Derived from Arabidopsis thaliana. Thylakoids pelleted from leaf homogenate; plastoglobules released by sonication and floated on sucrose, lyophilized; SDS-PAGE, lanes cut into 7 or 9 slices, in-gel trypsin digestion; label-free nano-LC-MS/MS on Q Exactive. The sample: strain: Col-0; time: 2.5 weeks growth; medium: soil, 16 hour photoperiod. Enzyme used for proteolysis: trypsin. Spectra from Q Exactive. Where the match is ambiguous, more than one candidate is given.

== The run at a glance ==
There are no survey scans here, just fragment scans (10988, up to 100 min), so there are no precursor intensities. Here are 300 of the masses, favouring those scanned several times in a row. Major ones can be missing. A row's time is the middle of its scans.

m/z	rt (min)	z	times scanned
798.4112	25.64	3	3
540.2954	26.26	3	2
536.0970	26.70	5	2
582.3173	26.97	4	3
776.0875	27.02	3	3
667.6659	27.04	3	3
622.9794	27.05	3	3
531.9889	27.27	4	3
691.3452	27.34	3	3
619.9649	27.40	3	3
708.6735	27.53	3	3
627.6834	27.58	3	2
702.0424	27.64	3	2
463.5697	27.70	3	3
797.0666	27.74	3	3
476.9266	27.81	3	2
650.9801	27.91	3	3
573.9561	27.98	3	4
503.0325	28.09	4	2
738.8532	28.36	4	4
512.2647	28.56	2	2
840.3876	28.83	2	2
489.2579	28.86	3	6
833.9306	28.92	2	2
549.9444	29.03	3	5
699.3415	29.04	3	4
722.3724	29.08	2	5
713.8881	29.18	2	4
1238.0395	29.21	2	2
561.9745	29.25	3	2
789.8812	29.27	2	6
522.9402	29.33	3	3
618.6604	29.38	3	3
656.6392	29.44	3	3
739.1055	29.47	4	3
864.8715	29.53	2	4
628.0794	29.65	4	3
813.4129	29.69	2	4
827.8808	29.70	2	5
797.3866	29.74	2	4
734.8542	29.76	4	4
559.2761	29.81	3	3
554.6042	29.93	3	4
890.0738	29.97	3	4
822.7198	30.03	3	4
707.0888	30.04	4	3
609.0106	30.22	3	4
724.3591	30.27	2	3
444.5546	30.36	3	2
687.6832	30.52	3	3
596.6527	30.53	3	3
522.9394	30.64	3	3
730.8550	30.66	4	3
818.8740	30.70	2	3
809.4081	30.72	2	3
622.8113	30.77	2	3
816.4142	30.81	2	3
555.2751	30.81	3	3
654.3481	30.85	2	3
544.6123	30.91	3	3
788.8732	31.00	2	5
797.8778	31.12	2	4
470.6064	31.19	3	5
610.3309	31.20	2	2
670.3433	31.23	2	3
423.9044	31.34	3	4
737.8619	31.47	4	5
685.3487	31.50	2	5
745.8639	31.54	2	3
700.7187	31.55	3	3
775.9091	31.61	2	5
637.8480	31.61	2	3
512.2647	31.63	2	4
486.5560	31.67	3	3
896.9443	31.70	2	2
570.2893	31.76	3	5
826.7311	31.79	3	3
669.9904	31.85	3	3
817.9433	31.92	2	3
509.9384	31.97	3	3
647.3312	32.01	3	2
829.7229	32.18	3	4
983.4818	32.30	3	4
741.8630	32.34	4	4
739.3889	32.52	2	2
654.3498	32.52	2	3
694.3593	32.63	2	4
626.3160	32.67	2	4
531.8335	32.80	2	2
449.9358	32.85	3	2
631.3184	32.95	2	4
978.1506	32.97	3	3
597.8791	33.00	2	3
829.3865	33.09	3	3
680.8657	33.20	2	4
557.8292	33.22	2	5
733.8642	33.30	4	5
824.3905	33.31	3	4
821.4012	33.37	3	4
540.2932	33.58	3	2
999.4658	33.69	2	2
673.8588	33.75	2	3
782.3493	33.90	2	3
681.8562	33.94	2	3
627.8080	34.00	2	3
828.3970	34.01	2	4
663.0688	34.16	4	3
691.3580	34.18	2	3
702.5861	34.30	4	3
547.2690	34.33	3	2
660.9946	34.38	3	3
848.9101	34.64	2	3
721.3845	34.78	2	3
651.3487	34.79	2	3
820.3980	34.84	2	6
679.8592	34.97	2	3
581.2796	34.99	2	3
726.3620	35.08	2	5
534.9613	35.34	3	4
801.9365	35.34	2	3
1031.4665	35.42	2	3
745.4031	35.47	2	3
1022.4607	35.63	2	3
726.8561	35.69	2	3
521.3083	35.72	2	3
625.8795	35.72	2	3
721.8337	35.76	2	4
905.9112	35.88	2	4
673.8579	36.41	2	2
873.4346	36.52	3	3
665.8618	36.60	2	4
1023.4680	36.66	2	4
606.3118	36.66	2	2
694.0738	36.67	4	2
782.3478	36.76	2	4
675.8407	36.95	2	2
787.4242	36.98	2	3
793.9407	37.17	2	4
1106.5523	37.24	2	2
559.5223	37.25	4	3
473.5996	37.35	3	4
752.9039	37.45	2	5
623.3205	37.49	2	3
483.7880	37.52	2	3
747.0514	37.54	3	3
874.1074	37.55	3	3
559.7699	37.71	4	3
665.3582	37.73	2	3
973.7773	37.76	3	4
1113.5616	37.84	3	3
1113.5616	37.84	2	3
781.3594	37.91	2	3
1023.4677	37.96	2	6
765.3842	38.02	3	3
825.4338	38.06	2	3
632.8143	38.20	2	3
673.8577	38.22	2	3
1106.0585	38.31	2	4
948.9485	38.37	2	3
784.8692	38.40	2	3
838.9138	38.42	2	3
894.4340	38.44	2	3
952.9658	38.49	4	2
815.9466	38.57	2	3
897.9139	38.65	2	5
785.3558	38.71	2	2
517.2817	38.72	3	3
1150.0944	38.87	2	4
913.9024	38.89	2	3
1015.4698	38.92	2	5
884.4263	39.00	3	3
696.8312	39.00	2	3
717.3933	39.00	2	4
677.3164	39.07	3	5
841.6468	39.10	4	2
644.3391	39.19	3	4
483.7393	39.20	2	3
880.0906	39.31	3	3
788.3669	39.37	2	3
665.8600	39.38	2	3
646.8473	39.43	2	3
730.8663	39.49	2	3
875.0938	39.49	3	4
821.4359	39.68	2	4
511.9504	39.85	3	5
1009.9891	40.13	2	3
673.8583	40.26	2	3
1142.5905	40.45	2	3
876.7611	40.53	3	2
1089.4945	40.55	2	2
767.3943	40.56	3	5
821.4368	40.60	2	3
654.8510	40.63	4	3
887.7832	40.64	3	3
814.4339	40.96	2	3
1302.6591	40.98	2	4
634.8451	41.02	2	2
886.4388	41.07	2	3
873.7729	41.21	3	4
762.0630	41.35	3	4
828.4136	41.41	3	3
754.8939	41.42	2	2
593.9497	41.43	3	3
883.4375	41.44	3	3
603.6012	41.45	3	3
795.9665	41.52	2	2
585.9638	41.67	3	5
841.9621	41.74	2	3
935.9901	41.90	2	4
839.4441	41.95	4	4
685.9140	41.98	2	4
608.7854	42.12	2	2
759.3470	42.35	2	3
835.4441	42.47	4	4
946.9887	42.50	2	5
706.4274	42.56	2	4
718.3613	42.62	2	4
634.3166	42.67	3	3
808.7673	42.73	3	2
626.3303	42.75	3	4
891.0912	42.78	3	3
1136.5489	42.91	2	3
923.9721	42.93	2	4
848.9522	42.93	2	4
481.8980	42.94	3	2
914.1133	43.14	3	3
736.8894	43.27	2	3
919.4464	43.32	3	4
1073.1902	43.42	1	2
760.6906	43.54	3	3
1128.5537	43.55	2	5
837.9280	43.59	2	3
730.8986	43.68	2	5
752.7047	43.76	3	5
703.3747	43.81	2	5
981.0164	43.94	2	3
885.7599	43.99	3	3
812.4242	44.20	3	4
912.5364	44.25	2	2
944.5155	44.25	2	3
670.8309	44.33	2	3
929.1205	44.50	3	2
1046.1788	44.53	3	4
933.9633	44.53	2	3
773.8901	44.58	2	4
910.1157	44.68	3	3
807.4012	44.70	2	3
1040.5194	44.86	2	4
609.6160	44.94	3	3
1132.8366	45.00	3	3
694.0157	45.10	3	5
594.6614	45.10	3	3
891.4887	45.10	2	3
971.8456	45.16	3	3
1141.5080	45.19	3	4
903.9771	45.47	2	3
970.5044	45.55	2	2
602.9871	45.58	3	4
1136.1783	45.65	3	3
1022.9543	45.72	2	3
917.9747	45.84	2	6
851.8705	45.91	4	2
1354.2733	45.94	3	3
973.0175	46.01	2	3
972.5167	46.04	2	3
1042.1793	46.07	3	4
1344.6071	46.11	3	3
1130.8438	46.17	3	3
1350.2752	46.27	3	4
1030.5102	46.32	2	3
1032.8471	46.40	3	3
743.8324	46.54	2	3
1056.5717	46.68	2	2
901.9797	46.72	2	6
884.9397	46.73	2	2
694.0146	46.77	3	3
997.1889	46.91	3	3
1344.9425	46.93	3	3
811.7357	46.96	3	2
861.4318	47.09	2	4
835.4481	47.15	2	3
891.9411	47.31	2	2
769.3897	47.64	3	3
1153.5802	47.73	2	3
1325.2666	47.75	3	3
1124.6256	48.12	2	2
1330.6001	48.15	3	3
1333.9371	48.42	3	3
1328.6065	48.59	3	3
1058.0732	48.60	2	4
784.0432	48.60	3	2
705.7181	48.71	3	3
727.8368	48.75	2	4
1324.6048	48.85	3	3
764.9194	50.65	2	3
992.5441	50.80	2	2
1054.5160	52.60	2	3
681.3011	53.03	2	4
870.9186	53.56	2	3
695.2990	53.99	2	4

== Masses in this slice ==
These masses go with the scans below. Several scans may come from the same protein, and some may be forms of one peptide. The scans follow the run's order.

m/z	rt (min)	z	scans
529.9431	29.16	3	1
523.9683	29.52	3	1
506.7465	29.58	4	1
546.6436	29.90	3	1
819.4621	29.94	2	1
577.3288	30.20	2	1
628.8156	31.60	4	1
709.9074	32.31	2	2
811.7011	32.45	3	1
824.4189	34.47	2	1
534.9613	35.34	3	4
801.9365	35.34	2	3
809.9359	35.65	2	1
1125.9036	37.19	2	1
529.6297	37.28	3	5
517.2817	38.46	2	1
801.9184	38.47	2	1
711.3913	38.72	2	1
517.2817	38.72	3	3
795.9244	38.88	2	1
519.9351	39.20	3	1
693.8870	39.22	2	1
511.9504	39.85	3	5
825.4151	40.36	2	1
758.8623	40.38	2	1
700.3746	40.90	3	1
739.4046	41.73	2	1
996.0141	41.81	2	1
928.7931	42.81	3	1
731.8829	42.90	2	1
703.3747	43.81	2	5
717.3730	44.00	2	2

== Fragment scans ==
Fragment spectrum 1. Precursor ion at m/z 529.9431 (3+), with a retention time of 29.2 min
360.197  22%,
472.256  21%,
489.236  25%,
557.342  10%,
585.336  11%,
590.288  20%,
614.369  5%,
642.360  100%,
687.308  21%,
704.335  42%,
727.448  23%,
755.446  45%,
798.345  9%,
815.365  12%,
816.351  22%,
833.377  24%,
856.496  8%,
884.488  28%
What each peak is: 360.20 [y3 +ANR] | 489.24 [y4 +E] | 590.29 [y5 +T] | 704.34 [y6 +N] | 833.38 [y7 +E] | 472.26 [b4] | 585.34 [b5 +I] | 642.36 [b6 +G] | 755.45 [b7 +L] | 884.49 [b8 +E] | 687.31 [y6-NH3] | 815.37 [y7-H2O] | 816.35 [y7-NH3] | 557.34 [a5] | 727.45 [a7] | 856.50 [a8]
Interpretation: RLDSIGLENTEANR
Assignment confidence: 0.99
Source protein: Fructose-bisphosphate aldolase 2, chloroplastic (FBA2, Q944G9)

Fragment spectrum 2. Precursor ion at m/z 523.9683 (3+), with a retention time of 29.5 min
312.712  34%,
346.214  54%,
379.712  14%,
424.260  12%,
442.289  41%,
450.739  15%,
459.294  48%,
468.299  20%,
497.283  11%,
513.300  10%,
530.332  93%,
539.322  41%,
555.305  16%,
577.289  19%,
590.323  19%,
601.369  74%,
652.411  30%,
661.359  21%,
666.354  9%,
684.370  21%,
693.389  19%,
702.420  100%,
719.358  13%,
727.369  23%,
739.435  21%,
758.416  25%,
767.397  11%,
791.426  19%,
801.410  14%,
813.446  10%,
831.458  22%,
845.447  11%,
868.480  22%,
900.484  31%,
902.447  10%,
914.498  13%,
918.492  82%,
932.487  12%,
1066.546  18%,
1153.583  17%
What each peak is: 346.21 [y3 +AQK] | 459.29 [y4 +L] | 530.33 [y5 +A] | 601.37 [y6 +A] | 702.42 [y7 +T] | 831.46 [y8 +E] | 918.49 [y9 +S] | 693.39 [y13 2+] | 539.32 [b5] | 652.41 [b6 +I] | 739.44 [b7 +S] | 868.48 [b8 +E] | 513.30 [y5-NH3] | 813.45 [y8-H2O] | 900.48 [y9-H2O] | 424.26 [b4-H2O]
Interpretation: ALKEPISETAALAQK
Assignment confidence: 0.99
Source protein: Transmembrane protein (At5g65250, A0A654GEA5)

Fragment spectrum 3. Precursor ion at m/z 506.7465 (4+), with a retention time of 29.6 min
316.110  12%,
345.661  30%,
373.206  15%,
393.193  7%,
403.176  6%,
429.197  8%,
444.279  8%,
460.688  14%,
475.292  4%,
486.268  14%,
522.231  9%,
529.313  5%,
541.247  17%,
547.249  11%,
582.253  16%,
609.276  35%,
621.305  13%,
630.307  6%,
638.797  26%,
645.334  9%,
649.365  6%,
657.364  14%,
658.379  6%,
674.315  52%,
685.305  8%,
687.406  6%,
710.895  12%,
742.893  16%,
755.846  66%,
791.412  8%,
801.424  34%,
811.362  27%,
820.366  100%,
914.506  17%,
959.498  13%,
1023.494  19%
What each peak is: 345.66 [y5 2+] | 403.18 [y6 2+ +D] | 460.69 [y7 2+ +D] | 582.25 [y9 2+ +KD] | 638.80 [y10 2+ +L] | 674.32 [y11 2+ +A] | 755.85 [y12 2+ +Y] | 820.37 [y13 2+ +E] | 547.25 [y13 3+] | 609.28 [y15 3+ +SV] | 811.36 [y13-H2O 2+]
Interpretation: VVSVEYALKDDDERDDR
Assignment confidence: 0.99
Source protein: Serine/arginine-rich splicing factor RS31 (RS31, P92964)

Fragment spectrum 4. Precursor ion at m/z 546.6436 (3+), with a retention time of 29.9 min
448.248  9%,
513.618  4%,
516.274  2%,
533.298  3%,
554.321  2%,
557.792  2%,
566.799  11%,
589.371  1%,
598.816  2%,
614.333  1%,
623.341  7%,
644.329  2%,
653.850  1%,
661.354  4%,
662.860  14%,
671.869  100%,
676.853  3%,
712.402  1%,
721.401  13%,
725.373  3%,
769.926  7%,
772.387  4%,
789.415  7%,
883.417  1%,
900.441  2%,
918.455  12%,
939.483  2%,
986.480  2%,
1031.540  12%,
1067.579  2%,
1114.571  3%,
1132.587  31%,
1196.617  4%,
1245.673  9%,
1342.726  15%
What each peak is: 533.30 [y4] | 661.35 [y5 +Q] | 789.42 [y6 +Q] | 918.46 [y7 +E] | 1031.54 [y8 +L] | 516.27 [y8 2+] | 1132.59 [y9 +T] | 566.80 [y9 2+] | 1245.67 [y10 +L] | 623.34 [y10 2+] | 1342.73 [y11 +P] | 671.87 [y11 2+] | 448.25 [y11 3+] | 721.40 [y12 2+ +V] | 769.93 [y13 2+ +P] | 513.62 [y13 3+] | 644.33 [y5-NH3] | 772.39 [y6-NH3] | 900.44 [y7-H2O] | 1114.57 [y9-H2O] | 557.79 [y9-H2O 2+] | 614.33 [y10-H2O 2+] | 662.86 [y11-H2O 2+] | 712.40 [y12-H2O 2+] | 589.37 [b6-H2O] | 554.32 [internal PLTLE]
Interpretation: VPVPLTLEQQEKEK
Assignment confidence: 0.99
Source protein: Ycf3-interacting protein 1, chloroplastic (Y3IP1, Q9LU01)

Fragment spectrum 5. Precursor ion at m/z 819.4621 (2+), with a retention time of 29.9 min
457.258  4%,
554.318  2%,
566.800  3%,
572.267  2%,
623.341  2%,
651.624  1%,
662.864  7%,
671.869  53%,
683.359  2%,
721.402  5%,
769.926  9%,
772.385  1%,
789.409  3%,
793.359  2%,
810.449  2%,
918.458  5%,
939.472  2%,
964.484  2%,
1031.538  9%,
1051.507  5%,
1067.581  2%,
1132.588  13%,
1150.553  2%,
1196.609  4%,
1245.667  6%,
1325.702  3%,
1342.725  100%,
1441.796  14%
The same neutral mass as scan 4, at another charge and at about the same time. The peaks in common include that scan's y9, y9 2+, y10, y10 2+, y11, y11 2+, y12 2+ and y13 2+.
What each peak is: 789.41 [y6] | 918.46 [y7 +E] | 1031.54 [y8 +L] | 1132.59 [y9 +T] | 566.80 [y9 2+] | 1245.67 [y10 +L] | 623.34 [y10 2+] | 1342.73 [y11 +P] | 671.87 [y11 2+] | 1441.80 [y12 +V] | 721.40 [y12 2+] | 769.93 [y13 2+ +P] | 772.39 [y6-NH3] | 1325.70 [y11-NH3] | 662.86 [y11-H2O 2+] | 810.45 [precursor-H2O 2+] | 554.32 [internal PLTLE]
Interpretation: VPVPLTLEQQEKEK
Assignment confidence: 0.99
Source protein: Ycf3-interacting protein 1, chloroplastic (Y3IP1, Q9LU01)

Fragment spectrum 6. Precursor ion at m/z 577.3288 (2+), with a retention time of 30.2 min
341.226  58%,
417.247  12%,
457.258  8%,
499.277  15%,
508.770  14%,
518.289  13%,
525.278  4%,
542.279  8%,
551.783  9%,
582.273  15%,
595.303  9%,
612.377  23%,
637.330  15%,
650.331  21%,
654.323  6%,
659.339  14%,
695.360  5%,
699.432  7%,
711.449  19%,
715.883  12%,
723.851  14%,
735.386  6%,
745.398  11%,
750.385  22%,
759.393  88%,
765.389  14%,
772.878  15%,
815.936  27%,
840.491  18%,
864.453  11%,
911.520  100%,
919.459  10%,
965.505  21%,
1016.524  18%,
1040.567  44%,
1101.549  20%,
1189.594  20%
What each peak is: 341.23 [y3 +PPK] | 612.38 [y6 +LSA] | 711.45 [y7 +V] | 840.49 [y8 +E] | 911.52 [y9 +A] | 1040.57 [y10 +E] | 542.28 [b5]
Interpretation: IEAEVLSAPPK
Assignment confidence: 0.99
Source protein: NusB/RsmB/TIM44 domain-containing protein (At4g26370, A0A654FSY8)

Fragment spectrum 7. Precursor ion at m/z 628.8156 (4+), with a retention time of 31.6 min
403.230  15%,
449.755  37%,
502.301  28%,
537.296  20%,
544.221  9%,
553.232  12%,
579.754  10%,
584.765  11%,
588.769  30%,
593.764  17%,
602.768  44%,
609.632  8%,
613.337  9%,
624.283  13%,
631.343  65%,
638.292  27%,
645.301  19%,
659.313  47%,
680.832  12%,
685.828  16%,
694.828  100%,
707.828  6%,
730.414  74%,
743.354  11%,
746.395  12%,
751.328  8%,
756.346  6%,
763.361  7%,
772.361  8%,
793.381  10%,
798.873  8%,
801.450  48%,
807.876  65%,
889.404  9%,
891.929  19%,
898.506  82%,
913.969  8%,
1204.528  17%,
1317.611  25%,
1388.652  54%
What each peak is: 403.23 [y3 +VER] | 502.30 [y4 +V] | 631.34 [y5 +E] | 730.41 [y6 +V] | 801.45 [y7 +A] | 898.51 [y8 +P] | 449.76 [y8 2+] | 553.23 [b9 2+] | 1204.53 [b10 +V] | 602.77 [b10 2+] | 1317.61 [b11 +I] | 659.31 [b11 2+] | 1388.65 [b12 +A] | 694.83 [b12 2+] | 743.35 [b13 2+ +P] | 807.88 [b14 2+ +E] | 891.93 [b16 2+ +PA] | 613.34 [y5-H2O] | 756.35 [b6-H2O] | 593.76 [b10-H2O 2+] | 685.83 [b12-H2O 2+] | 798.87 [b14-H2O 2+]
Interpretation: [Acetyl]-AEEHKHDESVIAPEPAVEVVER
Assignment confidence: 0.90
Also possible: AEEHK[Acetyl]HDESVIAPEPAVEVVER, probability 0.05
Positional isomers that this scan does not fully resolve.
Source protein: Reticulon-like protein B1 (RTNLB1, Q9SUR3)

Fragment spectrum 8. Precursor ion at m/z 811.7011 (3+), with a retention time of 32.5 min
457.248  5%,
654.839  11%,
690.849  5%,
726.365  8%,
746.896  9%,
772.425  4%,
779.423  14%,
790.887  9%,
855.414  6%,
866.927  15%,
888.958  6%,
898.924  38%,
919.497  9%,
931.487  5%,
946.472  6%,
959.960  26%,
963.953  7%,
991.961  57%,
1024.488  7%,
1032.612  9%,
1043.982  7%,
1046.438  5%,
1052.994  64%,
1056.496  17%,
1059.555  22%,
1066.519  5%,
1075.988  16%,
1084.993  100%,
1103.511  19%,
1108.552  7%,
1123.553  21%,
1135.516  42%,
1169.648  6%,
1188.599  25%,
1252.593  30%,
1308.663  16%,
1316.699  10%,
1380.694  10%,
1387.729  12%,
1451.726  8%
What each peak is: 772.43 [y6] | 919.50 [y7 +F] | 1066.52 [y8 +M[Oxidation]] | 1123.55 [y9 +G] | 1252.59 [y10 +E] | 1380.69 [y11 +K] | 690.85 [y11 2+] | 1451.73 [y12 +A] | 726.37 [y12 2+] | 790.89 [y13 2+ +E] | 855.41 [y14 2+ +E] | 898.92 [y15 2+ +S] | 991.96 [y17 2+ +GE] | 1084.99 [y19 2+ +GE] | 1135.52 [y20 2+ +T] | 1075.99 [b19 2+] | 1059.56 [y9-CH4SO] | 1188.60 [y10-CH4SO] | 1316.70 [y11-CH4SO] | 1387.73 [y12-CH4SO] | 866.93 [y15-CH4SO 2+] | 959.96 [y17-CH4SO 2+] | 1052.99 [y19-CH4SO 2+] | 1103.51 [y20-CH4SO 2+]
Interpretation: YTGEGESEEAKEGM[Oxidation]FVK[Trimethyl]GYTY
Assignment confidence: 0.85
Also possible: something else, probability 0.15
Source protein: Fructose-bisphosphate aldolase 2, chloroplastic (FBA2, Q944G9) (or a close relative)

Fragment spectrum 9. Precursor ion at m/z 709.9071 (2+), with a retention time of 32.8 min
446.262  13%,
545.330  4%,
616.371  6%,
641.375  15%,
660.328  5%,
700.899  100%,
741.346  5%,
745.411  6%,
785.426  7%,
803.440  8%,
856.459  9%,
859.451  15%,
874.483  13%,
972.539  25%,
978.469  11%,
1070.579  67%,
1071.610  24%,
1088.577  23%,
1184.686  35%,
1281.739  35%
What each peak is: 446.26 [y4] | 545.33 [y5 +V] | 616.37 [y6 +A] | 745.41 [y7 +E] | 859.45 [y8 +N] | 972.54 [y9 +I] | 1071.61 [y10 +V] | 1184.69 [y11 +I] | 1281.74 [y12 +P] | 641.38 [y12 2+] | 803.44 [b7] | 874.48 [b8 +A] | 1088.58 [b10 +VD] | 785.43 [b7-H2O] | 856.46 [b8-H2O] | 1070.58 [b10-H2O] | 700.90 [precursor-H2O 2+]
Interpretation: HPIVINEAVDLAK
Assignment confidence: 0.99
Source protein: NusB/RsmB/TIM44 domain-containing protein (At4g26370, A0A654FSY8)

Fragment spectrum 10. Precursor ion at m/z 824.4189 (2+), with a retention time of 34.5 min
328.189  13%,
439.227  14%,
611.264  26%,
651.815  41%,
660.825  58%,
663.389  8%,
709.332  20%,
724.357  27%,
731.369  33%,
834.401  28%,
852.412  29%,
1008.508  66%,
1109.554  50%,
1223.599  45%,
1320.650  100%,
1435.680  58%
What each peak is: 439.23 [y3 +YEK] | 611.26 [y5 +GD] | 724.36 [y6 +L] | 852.41 [y7 +Q] | 1008.51 [y9 +GV] | 1109.55 [y10 +T] | 1223.60 [y11 +N] | 1320.65 [y12 +P] | 660.83 [y12 2+] | 1435.68 [y13 +D] | 328.19 [b3 +LVD] | 834.40 [y7-H2O] | 709.33 [y13-H2O 2+]
Interpretation: LVDPNTGVQLGDYEK
Assignment confidence: 0.99
Source protein: hypothetical protein (AT9943_LOCUS15162, A0A7G2EYL9)

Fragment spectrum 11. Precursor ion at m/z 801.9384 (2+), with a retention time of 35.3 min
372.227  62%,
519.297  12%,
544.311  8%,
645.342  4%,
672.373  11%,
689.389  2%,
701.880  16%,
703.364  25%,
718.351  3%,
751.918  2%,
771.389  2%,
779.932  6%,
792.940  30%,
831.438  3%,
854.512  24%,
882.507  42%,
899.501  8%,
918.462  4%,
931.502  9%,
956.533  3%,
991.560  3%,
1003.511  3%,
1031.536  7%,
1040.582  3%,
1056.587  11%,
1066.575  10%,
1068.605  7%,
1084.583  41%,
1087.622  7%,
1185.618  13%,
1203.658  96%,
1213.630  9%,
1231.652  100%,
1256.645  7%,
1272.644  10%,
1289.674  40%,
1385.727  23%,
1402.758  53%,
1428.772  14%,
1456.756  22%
What each peak is: 372.23 [y4] | 519.30 [y5 +F] | 931.50 [y8 +PLW[Oxidation]] | 1087.62 [y9 +R] | 544.31 [y9 2+] | 1289.67 [y11 +SD] | 645.34 [y11 2+] | 1402.76 [y12 +I] | 701.88 [y12 2+] | 672.37 [b6] | 882.51 [b8 +PL] | 1084.58 [b9 +W[Oxidation]] | 1231.65 [b10 +F] | 1385.73 [b12 +PG] | 1456.76 [b13 +A] | 1185.62 [y10-NH3] | 1272.64 [y11-NH3] | 1066.58 [b9-H2O] | 1213.63 [b10-H2O] | 854.51 [a8] | 1056.59 [a9] | 1203.66 [a10] | 1428.77 [a13] | 792.94 [precursor-H2O 2+]
Interpretation: TVISDRPLW[Oxidation]FPGAK
Assignment confidence: 0.90
Source protein: Chlorophyll a-b binding protein CP29.2, chloroplastic (LHCB4.2, Q9XF88)

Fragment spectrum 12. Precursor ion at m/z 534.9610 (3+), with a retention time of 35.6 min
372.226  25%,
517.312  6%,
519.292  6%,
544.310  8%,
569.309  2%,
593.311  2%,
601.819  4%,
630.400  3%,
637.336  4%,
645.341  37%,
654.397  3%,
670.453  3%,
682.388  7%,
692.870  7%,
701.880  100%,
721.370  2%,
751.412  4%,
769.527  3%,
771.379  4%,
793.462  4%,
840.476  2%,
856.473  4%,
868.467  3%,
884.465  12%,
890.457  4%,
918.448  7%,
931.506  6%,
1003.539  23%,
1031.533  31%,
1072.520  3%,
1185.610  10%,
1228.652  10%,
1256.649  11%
The same neutral mass as scan 11, in a different charge state and at about the same time. The peaks in common include scan 11's y4, y5, y8, y9 2+, y11 2+ and y12 2+.
What each peak is: 372.23 [y4] | 519.29 [y5 +F] | 721.37 [y6 +W[Oxidation]] | 931.51 [y8 +PL] | 544.31 [y9 2+ +R] | 601.82 [y10 2+ +D] | 645.34 [y11 2+ +S] | 701.88 [y12 2+ +I] | 751.41 [y13 2+ +V] | 1185.61 [y10-NH3] | 593.31 [y10-NH3 2+] | 692.87 [y12-H2O 2+]
Interpretation: TVISDRPLW[Oxidation]FPGAK
Assignment confidence: 0.75
Also possible: something else, probability 0.25
Source protein: Chlorophyll a-b binding protein CP29.2, chloroplastic (LHCB4.2, Q9XF88), if the peptide is right

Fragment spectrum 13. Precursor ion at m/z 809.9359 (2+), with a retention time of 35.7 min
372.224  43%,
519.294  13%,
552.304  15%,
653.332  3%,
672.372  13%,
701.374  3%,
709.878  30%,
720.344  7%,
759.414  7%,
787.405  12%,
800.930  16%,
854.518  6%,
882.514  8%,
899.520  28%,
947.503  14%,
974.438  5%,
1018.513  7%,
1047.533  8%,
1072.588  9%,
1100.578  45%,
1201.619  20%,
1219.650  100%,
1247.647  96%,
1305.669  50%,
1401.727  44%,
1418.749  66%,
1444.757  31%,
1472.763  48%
Against scan 11, the neutral mass is about 15.99 Da heavier. Shared peaks include scan 11's b6, b8, y4 and y5. Shifted by that mass: scan 11's b9 to 1100.58, b10 to 1247.65, b12 to 1401.73, b13 to 1472.76, y8 to 947.50.
What each peak is: 372.22 [y4] | 519.29 [y5 +F] | 947.50 [y8 +PLW[Dioxidation]] | 552.30 [y9 2+ +R] | 1305.67 [y11 +SD] | 653.33 [y11 2+] | 1418.75 [y12 +I] | 709.88 [y12 2+] | 759.41 [y13 2+ +V] | 672.37 [b6] | 882.51 [b8 +PL] | 1100.58 [b9 +W[Dioxidation]] | 1247.65 [b10 +F] | 1401.73 [b12 +PG] | 701.37 [b12 2+] | 1472.76 [b13 +A] | 720.34 [y6-NH3] | 1201.62 [y10-NH3] | 854.52 [a8] | 1072.59 [a9] | 1219.65 [a10] | 1444.76 [a13] | 800.93 [precursor-H2O 2+]
Interpretation: TVISDRPLW[Dioxidation]FPGAK
Assignment confidence: 0.90
Source protein: Chlorophyll a-b binding protein CP29.2, chloroplastic (LHCB4.2, Q9XF88)

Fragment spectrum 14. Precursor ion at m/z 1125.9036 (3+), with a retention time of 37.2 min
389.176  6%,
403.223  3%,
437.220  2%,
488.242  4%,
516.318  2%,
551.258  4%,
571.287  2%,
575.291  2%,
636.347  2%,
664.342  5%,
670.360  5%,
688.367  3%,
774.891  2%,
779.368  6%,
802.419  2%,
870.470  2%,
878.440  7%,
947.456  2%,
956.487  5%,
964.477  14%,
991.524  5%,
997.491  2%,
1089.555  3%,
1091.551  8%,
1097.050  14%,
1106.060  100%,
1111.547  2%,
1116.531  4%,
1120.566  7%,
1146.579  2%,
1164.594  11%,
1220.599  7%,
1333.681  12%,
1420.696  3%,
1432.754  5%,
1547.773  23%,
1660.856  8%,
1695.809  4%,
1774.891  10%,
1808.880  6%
What each peak is: no assignments
Interpretation: none found

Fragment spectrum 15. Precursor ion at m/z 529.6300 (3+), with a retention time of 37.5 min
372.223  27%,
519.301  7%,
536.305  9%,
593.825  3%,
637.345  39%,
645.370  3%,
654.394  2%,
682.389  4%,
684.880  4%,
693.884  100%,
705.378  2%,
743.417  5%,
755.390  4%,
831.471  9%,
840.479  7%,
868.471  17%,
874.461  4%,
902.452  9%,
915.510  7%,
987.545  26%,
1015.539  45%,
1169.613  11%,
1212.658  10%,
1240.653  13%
Relative to scan 11, this peptide measures about 15.99 Da lighter. Recurring here: scan 11's y4 and y5. Moved by the same mass, divided by the ion's charge: that scan's y8 to 915.51, y9 2+ to 536.31, y11 2+ to 637.35, y12 2+ to 693.88.
What each peak is: 372.22 [y4] | 519.30 [y5 +F] | 705.38 [y6 +W] | 915.51 [y8 +PL] | 536.31 [y9 2+ +R] | 593.83 [y10 2+ +D] | 637.35 [y11 2+ +S] | 693.88 [y12 2+ +I] | 743.42 [y13 2+ +V] | 1169.61 [y10-NH3] | 684.88 [y12-H2O 2+]
Interpretation: TVISDRPLWFPGAK
Assignment confidence: 0.99
Source protein: Chlorophyll a-b binding protein CP29.2, chloroplastic (LHCB4.2, Q9XF88)

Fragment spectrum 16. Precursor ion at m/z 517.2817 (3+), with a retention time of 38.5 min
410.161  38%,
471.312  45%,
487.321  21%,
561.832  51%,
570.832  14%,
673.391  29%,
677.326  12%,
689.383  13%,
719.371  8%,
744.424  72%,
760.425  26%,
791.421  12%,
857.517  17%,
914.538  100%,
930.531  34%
What each peak is: 487.32 [y4] | 689.38 [y6 +SD] | 760.43 [y7 +A] | 930.53 [y9 +GL] | 570.83 [y11 2+ +PL] | 677.33 [b6] | 561.83 [y11-H2O 2+]
Interpretation: FFDPLGLASDP[Oxidation]VKK
Assignment confidence: 0.30
Also possible: FFDP[Oxidation]LGLASDPVKK, probability 0.05; something else, probability 0.65
Positional isomers that this scan does not fully resolve.
Source protein: Chlorophyll a-b binding protein CP29.2, chloroplastic (LHCB4.2, Q9XF88), if the peptide is right

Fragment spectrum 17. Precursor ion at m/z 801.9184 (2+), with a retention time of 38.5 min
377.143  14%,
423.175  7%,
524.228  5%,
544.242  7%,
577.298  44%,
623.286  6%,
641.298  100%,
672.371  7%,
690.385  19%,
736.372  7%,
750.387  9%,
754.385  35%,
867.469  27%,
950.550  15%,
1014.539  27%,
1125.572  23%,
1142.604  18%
What each peak is: 544.24 [y4] | 641.30 [y5 +P] | 754.39 [y6 +L] | 867.47 [y7 +L] | 1014.54 [y8 +F] | 1142.60 [y9 +Q] | 736.37 [b6] | 577.30 [y5-CH4SO] | 623.29 [y5-H2O] | 690.39 [y6-CH4SO] | 1125.57 [y9-NH3] | 672.37 [b6-CH4SO] | 423.18 [internal M[Oxidation]QF]
Interpretation: LVTM[Oxidation]QFLLPSM[Oxidation]YK
Assignment confidence: 0.99
Source protein: SOUL heme-binding family protein (SOUL-1, F4IRX7)

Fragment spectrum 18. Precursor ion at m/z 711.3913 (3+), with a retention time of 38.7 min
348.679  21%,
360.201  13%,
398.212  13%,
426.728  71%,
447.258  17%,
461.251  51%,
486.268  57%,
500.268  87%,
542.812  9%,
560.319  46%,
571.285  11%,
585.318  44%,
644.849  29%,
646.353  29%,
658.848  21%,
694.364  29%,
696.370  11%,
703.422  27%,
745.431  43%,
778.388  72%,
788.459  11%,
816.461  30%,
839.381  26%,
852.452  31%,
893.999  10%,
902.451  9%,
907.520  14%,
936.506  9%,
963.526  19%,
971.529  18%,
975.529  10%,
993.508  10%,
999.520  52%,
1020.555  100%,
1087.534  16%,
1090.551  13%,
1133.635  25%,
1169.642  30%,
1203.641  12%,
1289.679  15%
What each peak is: 447.26 [y5] | 646.35 [y7 +QA] | 745.43 [y8 +V] | 816.46 [y9 +A] | 963.53 [y10 +F] | 1020.56 [y11 +G] | 1133.64 [y12 +L] | 696.37 [b6] | 348.68 [b6 2+] | 398.21 [b7 2+ +V] | 852.45 [b8 +G] | 426.73 [b8 2+] | 999.52 [b9 +F] | 500.27 [b9 2+] | 1169.64 [b11 +LG] | 585.32 [b11 2+] | 658.85 [b12 2+ +F] | 694.36 [b13 2+ +A] | 993.51 [b20 2+] | 778.39 [b7-NH3] | 788.46 [b8-CH4SO] | 971.53 [a9]
Interpretation: HARLAM[Oxidation]VGFLGFAVQAAATGK
Assignment confidence: 0.99
Source protein: Chlorophyll a-b binding protein CP29.2, chloroplastic (LHCB4.2, Q9XF88)

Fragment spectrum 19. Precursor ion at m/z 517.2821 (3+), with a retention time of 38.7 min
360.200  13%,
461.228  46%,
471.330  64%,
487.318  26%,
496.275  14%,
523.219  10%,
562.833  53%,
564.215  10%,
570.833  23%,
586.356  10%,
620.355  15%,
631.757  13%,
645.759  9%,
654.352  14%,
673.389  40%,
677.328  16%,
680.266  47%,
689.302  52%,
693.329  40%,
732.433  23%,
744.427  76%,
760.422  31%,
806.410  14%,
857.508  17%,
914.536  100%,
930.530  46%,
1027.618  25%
What each peak is: 471.33 [y4] | 586.36 [y5 +D] | 673.39 [y6 +S] | 744.43 [y7 +A] | 857.51 [y8 +L] | 914.54 [y9 +G] | 1027.62 [y10 +L] | 570.83 [y11 2+ +P[Oxidation]] | 523.22 [b4] | 693.33 [b6 +LG] | 806.41 [b7 +L]
Interpretation: FFDP[Oxidation]LGLASDPVKK
Assignment confidence: 0.40
Also possible: something else, probability 0.60
Source protein: Chlorophyll a-b binding protein CP29.2, chloroplastic (LHCB4.2, Q9XF88), if the peptide is right

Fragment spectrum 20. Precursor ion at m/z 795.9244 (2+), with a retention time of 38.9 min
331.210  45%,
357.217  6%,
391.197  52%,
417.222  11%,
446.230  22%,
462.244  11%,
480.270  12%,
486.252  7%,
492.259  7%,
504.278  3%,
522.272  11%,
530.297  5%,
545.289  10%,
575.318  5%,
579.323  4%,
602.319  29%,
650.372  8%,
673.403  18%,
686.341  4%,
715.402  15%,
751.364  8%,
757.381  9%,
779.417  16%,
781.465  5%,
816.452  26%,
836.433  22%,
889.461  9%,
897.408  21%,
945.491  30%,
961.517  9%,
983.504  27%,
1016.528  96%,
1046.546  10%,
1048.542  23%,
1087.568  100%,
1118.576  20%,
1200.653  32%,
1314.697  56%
What each peak is: 446.23 [y4] | 545.29 [y5 +V] | 602.32 [y6 +G] | 715.40 [y7 +L] | 816.45 [y8 +T] | 945.49 [y9 +E] | 1016.53 [y10 +A] | 1087.57 [y11 +A] | 1200.65 [y12 +L] | 1314.70 [y13 +N] | 391.20 [b3 +IYN] | 504.28 [b4 +L] | 575.32 [b5 +A] | 1046.55 [b10] | 757.38 [b7-H2O]
Interpretation: IYNLAAETLGVDPSK
Assignment confidence: 0.99
Source protein: CBBY-like protein (CBBY, Q94K71)

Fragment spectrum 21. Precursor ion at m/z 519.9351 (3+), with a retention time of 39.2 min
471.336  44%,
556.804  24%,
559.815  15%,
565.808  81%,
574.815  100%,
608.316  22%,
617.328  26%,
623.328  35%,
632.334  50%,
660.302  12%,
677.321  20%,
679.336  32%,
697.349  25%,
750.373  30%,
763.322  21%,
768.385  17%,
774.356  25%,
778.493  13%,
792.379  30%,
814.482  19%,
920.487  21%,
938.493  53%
What each peak is: 471.34 [y4] | 697.35 [y6 +SD[Cation:Al]] | 768.39 [y7 +A] | 938.49 [y9 +GL] | 574.82 [y11 2+ +PL] | 632.33 [y12 2+ +D] | 679.34 [y6-H2O] | 750.37 [y7-H2O] | 920.49 [y9-H2O] | 565.81 [y11-H2O 2+] | 623.33 [y12-H2O 2+]
Interpretation: FFDPLGLASDPVKK plus an aluminium ion in place of three protons (+23.958 Da), site not determined
Assignment confidence: 0.90
Source protein: Chlorophyll a-b binding protein CP29.2, chloroplastic (LHCB4.2, Q9XF88)

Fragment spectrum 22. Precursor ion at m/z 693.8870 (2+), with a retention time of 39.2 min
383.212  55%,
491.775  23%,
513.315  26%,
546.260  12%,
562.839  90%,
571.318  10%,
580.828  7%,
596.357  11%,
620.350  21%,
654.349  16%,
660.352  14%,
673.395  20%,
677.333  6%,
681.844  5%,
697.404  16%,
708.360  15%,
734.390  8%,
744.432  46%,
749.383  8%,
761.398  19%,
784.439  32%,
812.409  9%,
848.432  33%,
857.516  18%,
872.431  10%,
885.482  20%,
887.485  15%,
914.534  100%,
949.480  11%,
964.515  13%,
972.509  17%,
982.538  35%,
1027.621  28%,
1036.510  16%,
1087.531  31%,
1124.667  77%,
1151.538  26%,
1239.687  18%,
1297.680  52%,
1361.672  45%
What each peak is: 673.40 [y6] | 744.43 [y7 +A] | 857.52 [y8 +L] | 914.53 [y9 +G] | 1027.62 [y10 +L] | 1124.67 [y11 +P] | 562.84 [y11 2+] | 1239.69 [y12 +D] | 620.35 [y12 2+]
Interpretation: FDPLGLASDPVKK
Assignment confidence: 0.99
Source protein: Chlorophyll a-b binding protein CP29.2, chloroplastic (LHCB4.2, Q9XF88)

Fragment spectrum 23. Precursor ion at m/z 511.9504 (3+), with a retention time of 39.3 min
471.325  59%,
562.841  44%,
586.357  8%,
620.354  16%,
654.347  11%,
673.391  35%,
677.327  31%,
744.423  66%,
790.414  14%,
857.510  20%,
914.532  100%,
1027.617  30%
Relative to scan 21, the neutral mass is about 23.95 Da lighter. Recurring here: scan 21's y4. Shifted by that mass, divided by the ion's charge: that scan's y6 to 673.39, y7 to 744.42, y9 to 914.53, y11 2+ to 562.84, y12 2+ to 620.35.
What each peak is: 471.33 [y4] | 586.36 [y5 +D] | 673.39 [y6 +S] | 744.42 [y7 +A] | 857.51 [y8 +L] | 914.53 [y9 +G] | 1027.62 [y10 +L] | 562.84 [y11 2+ +P] | 620.35 [y12 2+ +D] | 677.33 [b6] | 790.41 [b7 +L]
Interpretation: FFDPLGLASDPVKK
Assignment confidence: 0.99
Source protein: Chlorophyll a-b binding protein CP29.2, chloroplastic (LHCB4.2, Q9XF88)

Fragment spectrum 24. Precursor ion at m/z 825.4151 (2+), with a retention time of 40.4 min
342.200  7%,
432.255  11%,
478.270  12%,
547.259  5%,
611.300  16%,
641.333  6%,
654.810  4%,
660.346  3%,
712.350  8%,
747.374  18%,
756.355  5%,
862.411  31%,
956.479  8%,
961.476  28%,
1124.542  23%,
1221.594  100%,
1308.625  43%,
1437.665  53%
What each peak is: 547.26 [y4] | 660.35 [y5 +I] | 747.37 [y6 +S] | 862.41 [y7 +D] | 961.48 [y8 +V] | 1124.54 [y9 +Y] | 1221.59 [y10 +P] | 611.30 [y10 2+] | 1308.63 [y11 +S] | 654.81 [y11 2+] | 1437.67 [y12 +E] | 342.20 [b3 +LVE]
Interpretation: LVESPYVDSIDWAR
Assignment confidence: 0.99
Source protein: 6-phosphogluconolactonase 3, chloroplastic (PGL3, Q84WW2)

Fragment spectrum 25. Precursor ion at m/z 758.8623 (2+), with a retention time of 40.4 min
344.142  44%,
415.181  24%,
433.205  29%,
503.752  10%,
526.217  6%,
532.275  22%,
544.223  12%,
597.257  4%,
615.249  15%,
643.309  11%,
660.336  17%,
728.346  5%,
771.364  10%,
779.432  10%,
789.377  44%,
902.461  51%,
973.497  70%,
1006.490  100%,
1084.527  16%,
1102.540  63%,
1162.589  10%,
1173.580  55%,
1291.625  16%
What each peak is: 433.21 [y4] | 532.28 [y5 +V] | 660.34 [y6 +Q] | 789.38 [y7 +E] | 902.46 [y8 +L] | 973.50 [y9 +A] | 1102.54 [y10 +E] | 1173.58 [y11 +A] | 344.14 [b3 +DDL] | 415.18 [b4 +A] | 544.22 [b5 +E] | 728.35 [b7 +AL] | 1084.53 [b10 +EQV] | 643.31 [y6-NH3] | 771.36 [y7-H2O] | 526.22 [b5-H2O] | 597.26 [b6-H2O]
Interpretation: DDLAEALEQVNDGK
Assignment confidence: 0.99
Source protein: Ycf3-interacting protein 1, chloroplastic (Y3IP1, Q9LU01)

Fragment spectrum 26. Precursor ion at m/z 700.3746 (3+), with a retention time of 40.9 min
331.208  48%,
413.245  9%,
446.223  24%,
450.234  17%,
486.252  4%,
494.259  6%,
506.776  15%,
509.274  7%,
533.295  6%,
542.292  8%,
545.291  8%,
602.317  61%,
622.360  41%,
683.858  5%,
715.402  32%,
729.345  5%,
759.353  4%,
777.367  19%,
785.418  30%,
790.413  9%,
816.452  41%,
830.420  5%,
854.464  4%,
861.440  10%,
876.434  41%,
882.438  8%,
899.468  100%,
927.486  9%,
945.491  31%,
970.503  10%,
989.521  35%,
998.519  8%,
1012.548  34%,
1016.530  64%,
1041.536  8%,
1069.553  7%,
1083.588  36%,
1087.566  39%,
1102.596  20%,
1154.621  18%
Against scan 20, the neutral mass is about 508.27 Da heavier. Shared peaks include scan 20's y4, y5, y6, y7, y8, y9, y10 and y11. Moved by the same mass: that scan's b3 to 899.47 (b8 here), b4 to 1012.55 (b9 here), b5 to 1083.59 (b10 here).
What each peak is: 446.22 [y4] | 545.29 [y5 +V] | 602.32 [y6 +G] | 715.40 [y7 +L] | 816.45 [y8 +T] | 945.49 [y9 +E] | 1016.53 [y10 +A] | 1087.57 [y11 +A] | 509.27 [b5] | 622.36 [b6 +I] | 785.42 [b7 +Y] | 899.47 [b8 +N] | 450.23 [b8 2+] | 1012.55 [b9 +L] | 506.78 [b9 2+] | 1083.59 [b10 +A] | 542.29 [b10 2+] | 1154.62 [b11 +A] | 927.49 [y9-H2O] | 998.52 [y10-H2O] | 1069.55 [y11-H2O] | 882.44 [b8-NH3] | 533.30 [b10-H2O 2+] | 683.86 [b13-H2O 2+] | 876.43 [b17-NH3 2+] | 494.26 [internal PDPAI]
Interpretation: KPDPAIYNLAAETLGVDPSK
Assignment confidence: 0.99
Source protein: CBBY-like protein (CBBY, Q94K71)

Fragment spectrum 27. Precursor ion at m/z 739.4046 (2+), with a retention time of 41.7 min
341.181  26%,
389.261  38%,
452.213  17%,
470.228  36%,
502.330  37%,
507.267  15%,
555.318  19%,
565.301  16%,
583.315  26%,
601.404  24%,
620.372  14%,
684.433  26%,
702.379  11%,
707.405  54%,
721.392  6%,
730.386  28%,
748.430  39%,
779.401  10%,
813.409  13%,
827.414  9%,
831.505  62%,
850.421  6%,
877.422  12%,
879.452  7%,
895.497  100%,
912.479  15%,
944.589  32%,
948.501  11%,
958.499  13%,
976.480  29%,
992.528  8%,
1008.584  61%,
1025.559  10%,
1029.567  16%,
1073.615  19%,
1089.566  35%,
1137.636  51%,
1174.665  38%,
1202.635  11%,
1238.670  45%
What each peak is: 502.33 [y4] | 601.40 [y5 +V] | 748.43 [y6 +M[Oxidation]] | 895.50 [y7 +F] | 1008.58 [y8 +L] | 1137.64 [y9 +E] | 1238.67 [y10 +T] | 341.18 [b3 +[Gln->pyro-Glu]-QKT] | 470.23 [b4 +E] | 583.32 [b5 +L] | 730.39 [b6 +F] | 877.42 [b7 +M[Oxidation]] | 976.48 [b8 +V] | 1089.57 [b9 +L] | 1202.64 [b10 +I] | 684.43 [y6-CH4SO] | 831.51 [y7-CH4SO] | 944.59 [y8-CH4SO] | 452.21 [b4-H2O] | 565.30 [b5-H2O] | 555.32 [a5] | 1174.67 [a10] | 707.41 [precursor-CH4SO 2+] | 507.27 [internal LFM[Oxidation]V]
Interpretation: [Gln->pyro-Glu]-QKTELFM[Oxidation]VLIEK
Assignment confidence: 0.99
Source protein: CBBY-like protein (CBBY, Q94K71)

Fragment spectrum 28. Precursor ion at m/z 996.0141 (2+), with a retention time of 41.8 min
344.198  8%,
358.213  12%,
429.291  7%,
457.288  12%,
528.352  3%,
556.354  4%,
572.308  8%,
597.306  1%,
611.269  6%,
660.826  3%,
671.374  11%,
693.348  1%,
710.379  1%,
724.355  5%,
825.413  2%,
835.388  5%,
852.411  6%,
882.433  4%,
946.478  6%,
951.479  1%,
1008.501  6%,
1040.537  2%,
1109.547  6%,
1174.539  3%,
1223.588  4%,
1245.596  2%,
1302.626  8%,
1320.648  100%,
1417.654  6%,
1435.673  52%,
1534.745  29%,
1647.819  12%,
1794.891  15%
Compared with scan 10, the neutral mass is about 343.19 Da heavier. The peaks in common include scan 10's y6, y7, y9, y10, y11, y12, y12 2+ and y13. Moved by the same mass: scan 10's b3 to 671.37 (b6 here).
What each peak is: 611.27 [y5] | 724.36 [y6 +L] | 852.41 [y7 +Q] | 951.48 [y8 +V] | 1008.50 [y9 +G] | 1109.55 [y10 +T] | 1223.59 [y11 +N] | 1320.65 [y12 +P] | 660.83 [y12 2+] | 1435.67 [y13 +D] | 1534.75 [y14 +V] | 1647.82 [y15 +L] | 1794.89 [y16 +F] | 946.48 [y17 2+ +P] | 344.20 [b3 +VPF] | 457.29 [b4 +L] | 556.35 [b5 +V] | 671.37 [b6 +D] | 1040.54 [b10] | 835.39 [y7-NH3] | 1302.63 [y12-H2O] | 1417.65 [y13-H2O] | 528.35 [a5] | 358.21 [internal PFL] | 572.31 [internal PFLVD]
Interpretation: VPFLVDPNTGVQLGDYEK
Assignment confidence: 0.99
Source protein: hypothetical protein (AT9943_LOCUS15162, A0A7G2EYL9)

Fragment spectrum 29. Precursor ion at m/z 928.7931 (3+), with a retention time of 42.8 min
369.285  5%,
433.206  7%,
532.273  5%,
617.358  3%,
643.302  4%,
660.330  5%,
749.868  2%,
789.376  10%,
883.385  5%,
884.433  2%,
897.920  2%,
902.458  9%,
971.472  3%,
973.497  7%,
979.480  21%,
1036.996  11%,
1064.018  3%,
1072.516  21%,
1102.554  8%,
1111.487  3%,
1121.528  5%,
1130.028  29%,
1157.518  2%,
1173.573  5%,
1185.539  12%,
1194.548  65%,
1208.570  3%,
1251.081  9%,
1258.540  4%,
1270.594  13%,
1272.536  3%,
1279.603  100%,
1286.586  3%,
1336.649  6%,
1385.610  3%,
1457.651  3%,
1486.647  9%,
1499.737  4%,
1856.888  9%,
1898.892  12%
Compared with scan 25, this peptide measures about 1267.65 Da heavier. Shared peaks include that scan's y4, y5, y6, y7, y8, y9, y10 and y11.
What each peak is: 433.21 [y4] | 532.27 [y5 +V] | 660.33 [y6 +Q] | 789.38 [y7 +E] | 902.46 [y8 +L] | 973.50 [y9 +A] | 1102.55 [y10 +E] | 1173.57 [y11 +A] | 1856.89 [y17] | 979.48 [y18 2+ +T] | 1037.00 [y19 2+ +D] | 1072.52 [y20 2+ +A] | 1130.03 [y21 2+ +D] | 1194.55 [y22 2+ +E] | 1251.08 [y23 2+ +I] | 1279.60 [y24 2+ +G] | 749.87 [b14 2+] | 643.30 [y6-NH3] | 1121.53 [y21-NH3 2+] | 1185.54 [y22-H2O 2+] | 1270.59 [y24-H2O 2+] | 897.92 [b17-NH3 2+]
Interpretation: LLGIEDADTPSRDDLAEALEQVNDGK
Assignment confidence: 0.99
Source protein: Ycf3-interacting protein 1, chloroplastic (Y3IP1, Q9LU01)

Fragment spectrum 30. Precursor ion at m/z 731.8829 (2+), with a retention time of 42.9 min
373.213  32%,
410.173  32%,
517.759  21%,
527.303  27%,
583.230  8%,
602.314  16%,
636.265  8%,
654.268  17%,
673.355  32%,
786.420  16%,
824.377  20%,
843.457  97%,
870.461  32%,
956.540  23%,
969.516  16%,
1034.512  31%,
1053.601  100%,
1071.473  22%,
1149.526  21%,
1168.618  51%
What each peak is: 602.31 [y5] | 673.36 [y6 +A] | 786.42 [y7 +L] | 843.46 [y8 +G] | 956.54 [y9 +L] | 1053.60 [y10 +P] | 527.30 [y10 2+] | 1168.62 [y11 +D] | 410.17 [b3 +FFD]
Interpretation: FFDPLGLASDPVK[Carbamidomethyl]
Assignment confidence: 0.45
Also possible: FFDPLGLASD[Carbamidomethyl]PVK, probability 0.30; something else, probability 0.25
Positional isomers that this scan does not fully resolve.
Source protein: Chlorophyll a-b binding protein CP29.2, chloroplastic (LHCB4.2, Q9XF88), if the peptide is right

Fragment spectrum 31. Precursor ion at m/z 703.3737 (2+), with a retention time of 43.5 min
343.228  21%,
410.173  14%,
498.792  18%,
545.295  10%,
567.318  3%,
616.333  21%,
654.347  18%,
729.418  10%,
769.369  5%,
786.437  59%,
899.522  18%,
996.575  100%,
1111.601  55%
Relative to scan 23, this peptide measures about 128.10 Da lighter. Shifted by that mass: that scan's y6 to 545.30 (y5 here), y7 to 616.33 (y6 here), y8 to 729.42 (y7 here), y9 to 786.44 (y8 here), y10 to 899.52 (y9 here).
What each peak is: 545.30 [y5] | 616.33 [y6 +A] | 729.42 [y7 +L] | 786.44 [y8 +G] | 899.52 [y9 +L] | 996.58 [y10 +P] | 498.79 [y10 2+] | 1111.60 [y11 +D] | 410.17 [b3 +FFD]
Interpretation: FFDPLGLASDPVK
Assignment confidence: 0.99
Source protein: Chlorophyll a-b binding protein CP29.2, chloroplastic (LHCB4.2, Q9XF88)

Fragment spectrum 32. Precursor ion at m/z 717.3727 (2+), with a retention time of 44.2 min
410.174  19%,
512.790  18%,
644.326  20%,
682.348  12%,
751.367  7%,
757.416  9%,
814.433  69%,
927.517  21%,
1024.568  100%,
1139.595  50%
Compared with scan 31, this peptide measures about 28.00 Da heavier. Shared peaks include that scan's b3. Shifted by that mass: scan 31's y6 to 644.33, y7 to 757.42, y8 to 814.43, y9 to 927.52, y10 to 1024.57.
What each peak is: 644.33 [y6] | 757.42 [y7 +L] | 814.43 [y8 +G] | 927.52 [y9 +L] | 1024.57 [y10 +P] | 512.79 [y10 2+] | 1139.60 [y11 +D] | 410.17 [b3 +FFD]
Interpretation: FFDPLGLAS[Formyl]DPVK
Assignment confidence: 0.85
Also possible: something else, probability 0.15
Source protein: Chlorophyll a-b binding protein CP29.2, chloroplastic (LHCB4.2, Q9XF88)

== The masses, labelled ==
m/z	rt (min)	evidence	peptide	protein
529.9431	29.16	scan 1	RLDSIGLENTEANR	FBA2
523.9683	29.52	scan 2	ALKEPISETAALAQK	Transmembrane protein (A0A654GEA5)
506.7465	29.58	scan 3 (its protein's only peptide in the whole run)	VVSVEYALKDDDERDDR	RS31 (rests on one peptide)
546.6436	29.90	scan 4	VPVPLTLEQQEKEK	Y3IP1
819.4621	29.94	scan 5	VPVPLTLEQQEKEK	Y3IP1
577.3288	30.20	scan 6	IEAEVLSAPPK	NusB/RsmB/TIM44 domain-containing protein (A0A654FSY8)
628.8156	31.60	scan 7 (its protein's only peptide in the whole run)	[Acetyl]-AEEHKHDESVIAPEPAVEVVER (site uncertain)	RTNLB1 (rests on one peptide)
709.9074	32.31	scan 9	HPIVINEAVDLAK	NusB/RsmB/TIM44 domain-containing protein (A0A654FSY8)
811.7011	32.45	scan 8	YTGEGESEEAKEGM[Oxidation]FVK[Trimethyl]GYTY	FBA2 (or a close relative)
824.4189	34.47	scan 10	LVDPNTGVQLGDYEK	hypothetical protein (A0A7G2EYL9)
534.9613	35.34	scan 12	TVISDRPLW[Oxidation]FPGAK (uncertain)	LHCB4.2, if the peptide is right
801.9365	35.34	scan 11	TVISDRPLW[Oxidation]FPGAK	LHCB4.2
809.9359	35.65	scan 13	TVISDRPLW[Dioxidation]FPGAK	LHCB4.2
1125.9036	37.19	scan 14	unknown	-
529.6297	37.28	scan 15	TVISDRPLWFPGAK	LHCB4.2
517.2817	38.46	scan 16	FFDPLGLASDP[Oxidation]VKK (only a guess)	LHCB4.2, if the peptide is right
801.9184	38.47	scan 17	LVTM[Oxidation]QFLLPSM[Oxidation]YK	SOUL-1
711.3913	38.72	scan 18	HARLAM[Oxidation]VGFLGFAVQAAATGK	LHCB4.2
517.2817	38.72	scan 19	FFDP[Oxidation]LGLASDPVKK (only a guess)	LHCB4.2, if the peptide is right
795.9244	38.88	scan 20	IYNLAAETLGVDPSK	CBBY
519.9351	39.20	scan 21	FFDPLGLASDPVKK + an aluminium ion in place of three protons (+23.958 Da) (site open)	LHCB4.2
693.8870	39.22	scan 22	FDPLGLASDPVKK	LHCB4.2
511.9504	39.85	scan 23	FFDPLGLASDPVKK	LHCB4.2
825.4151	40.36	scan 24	LVESPYVDSIDWAR	PGL3
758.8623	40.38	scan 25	DDLAEALEQVNDGK	Y3IP1
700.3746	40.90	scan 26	KPDPAIYNLAAETLGVDPSK	CBBY
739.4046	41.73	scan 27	[Gln->pyro-Glu]-QKTELFM[Oxidation]VLIEK	CBBY
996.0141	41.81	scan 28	VPFLVDPNTGVQLGDYEK	hypothetical protein (A0A7G2EYL9)
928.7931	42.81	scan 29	LLGIEDADTPSRDDLAEALEQVNDGK	Y3IP1
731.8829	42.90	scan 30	FFDPLGLASDPVK[Carbamidomethyl] (only a guess)	LHCB4.2, if the peptide is right
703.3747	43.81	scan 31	FFDPLGLASDPVK	LHCB4.2
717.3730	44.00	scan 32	FFDPLGLAS[Formyl]DPVK	LHCB4.2

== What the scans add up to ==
- Scans 1 and 8: 2 peptides of Fructose-bisphosphate aldolase 2, chloroplastic (FBA2, Q944G9). These scans cover residues 82-95 and 378-398 of its 398 residues. 1 of the peptides could also come from a close relative.
- Scans 4, 5, 25 and 29: 3 peptides of Ycf3-interacting protein 1, chloroplastic (Y3IP1, Q9LU01). These scans cover residues 74-87 and 148-173 of its 280 residues.
- Scans 6 and 9: 2 peptides of NusB/RsmB/TIM44 domain-containing protein (At4g26370, A0A654FSY8). These scans cover residues 175-185 and 250-262 of its 301 residues.
- Scans 10 and 28: 2 peptides of hypothetical protein (AT9943_LOCUS15162, A0A7G2EYL9). These scans cover residues 942-959 of its 974 residues.
- Scans 11, 13, 15, 18, 21, 22, 23, 31 and 32: 5 peptides of Chlorophyll a-b binding protein CP29.2, chloroplastic (LHCB4.2, Q9XF88). These scans cover residues 47-60, 219-232 and 242-262 of its 287 residues. Scans 12, 16, 19 and 30 may belong here too.
- Scans 20, 26 and 27: 3 peptides of CBBY-like protein (CBBY, Q94K71). These scans cover residues 160-171 and 233-252 of its 319 residues.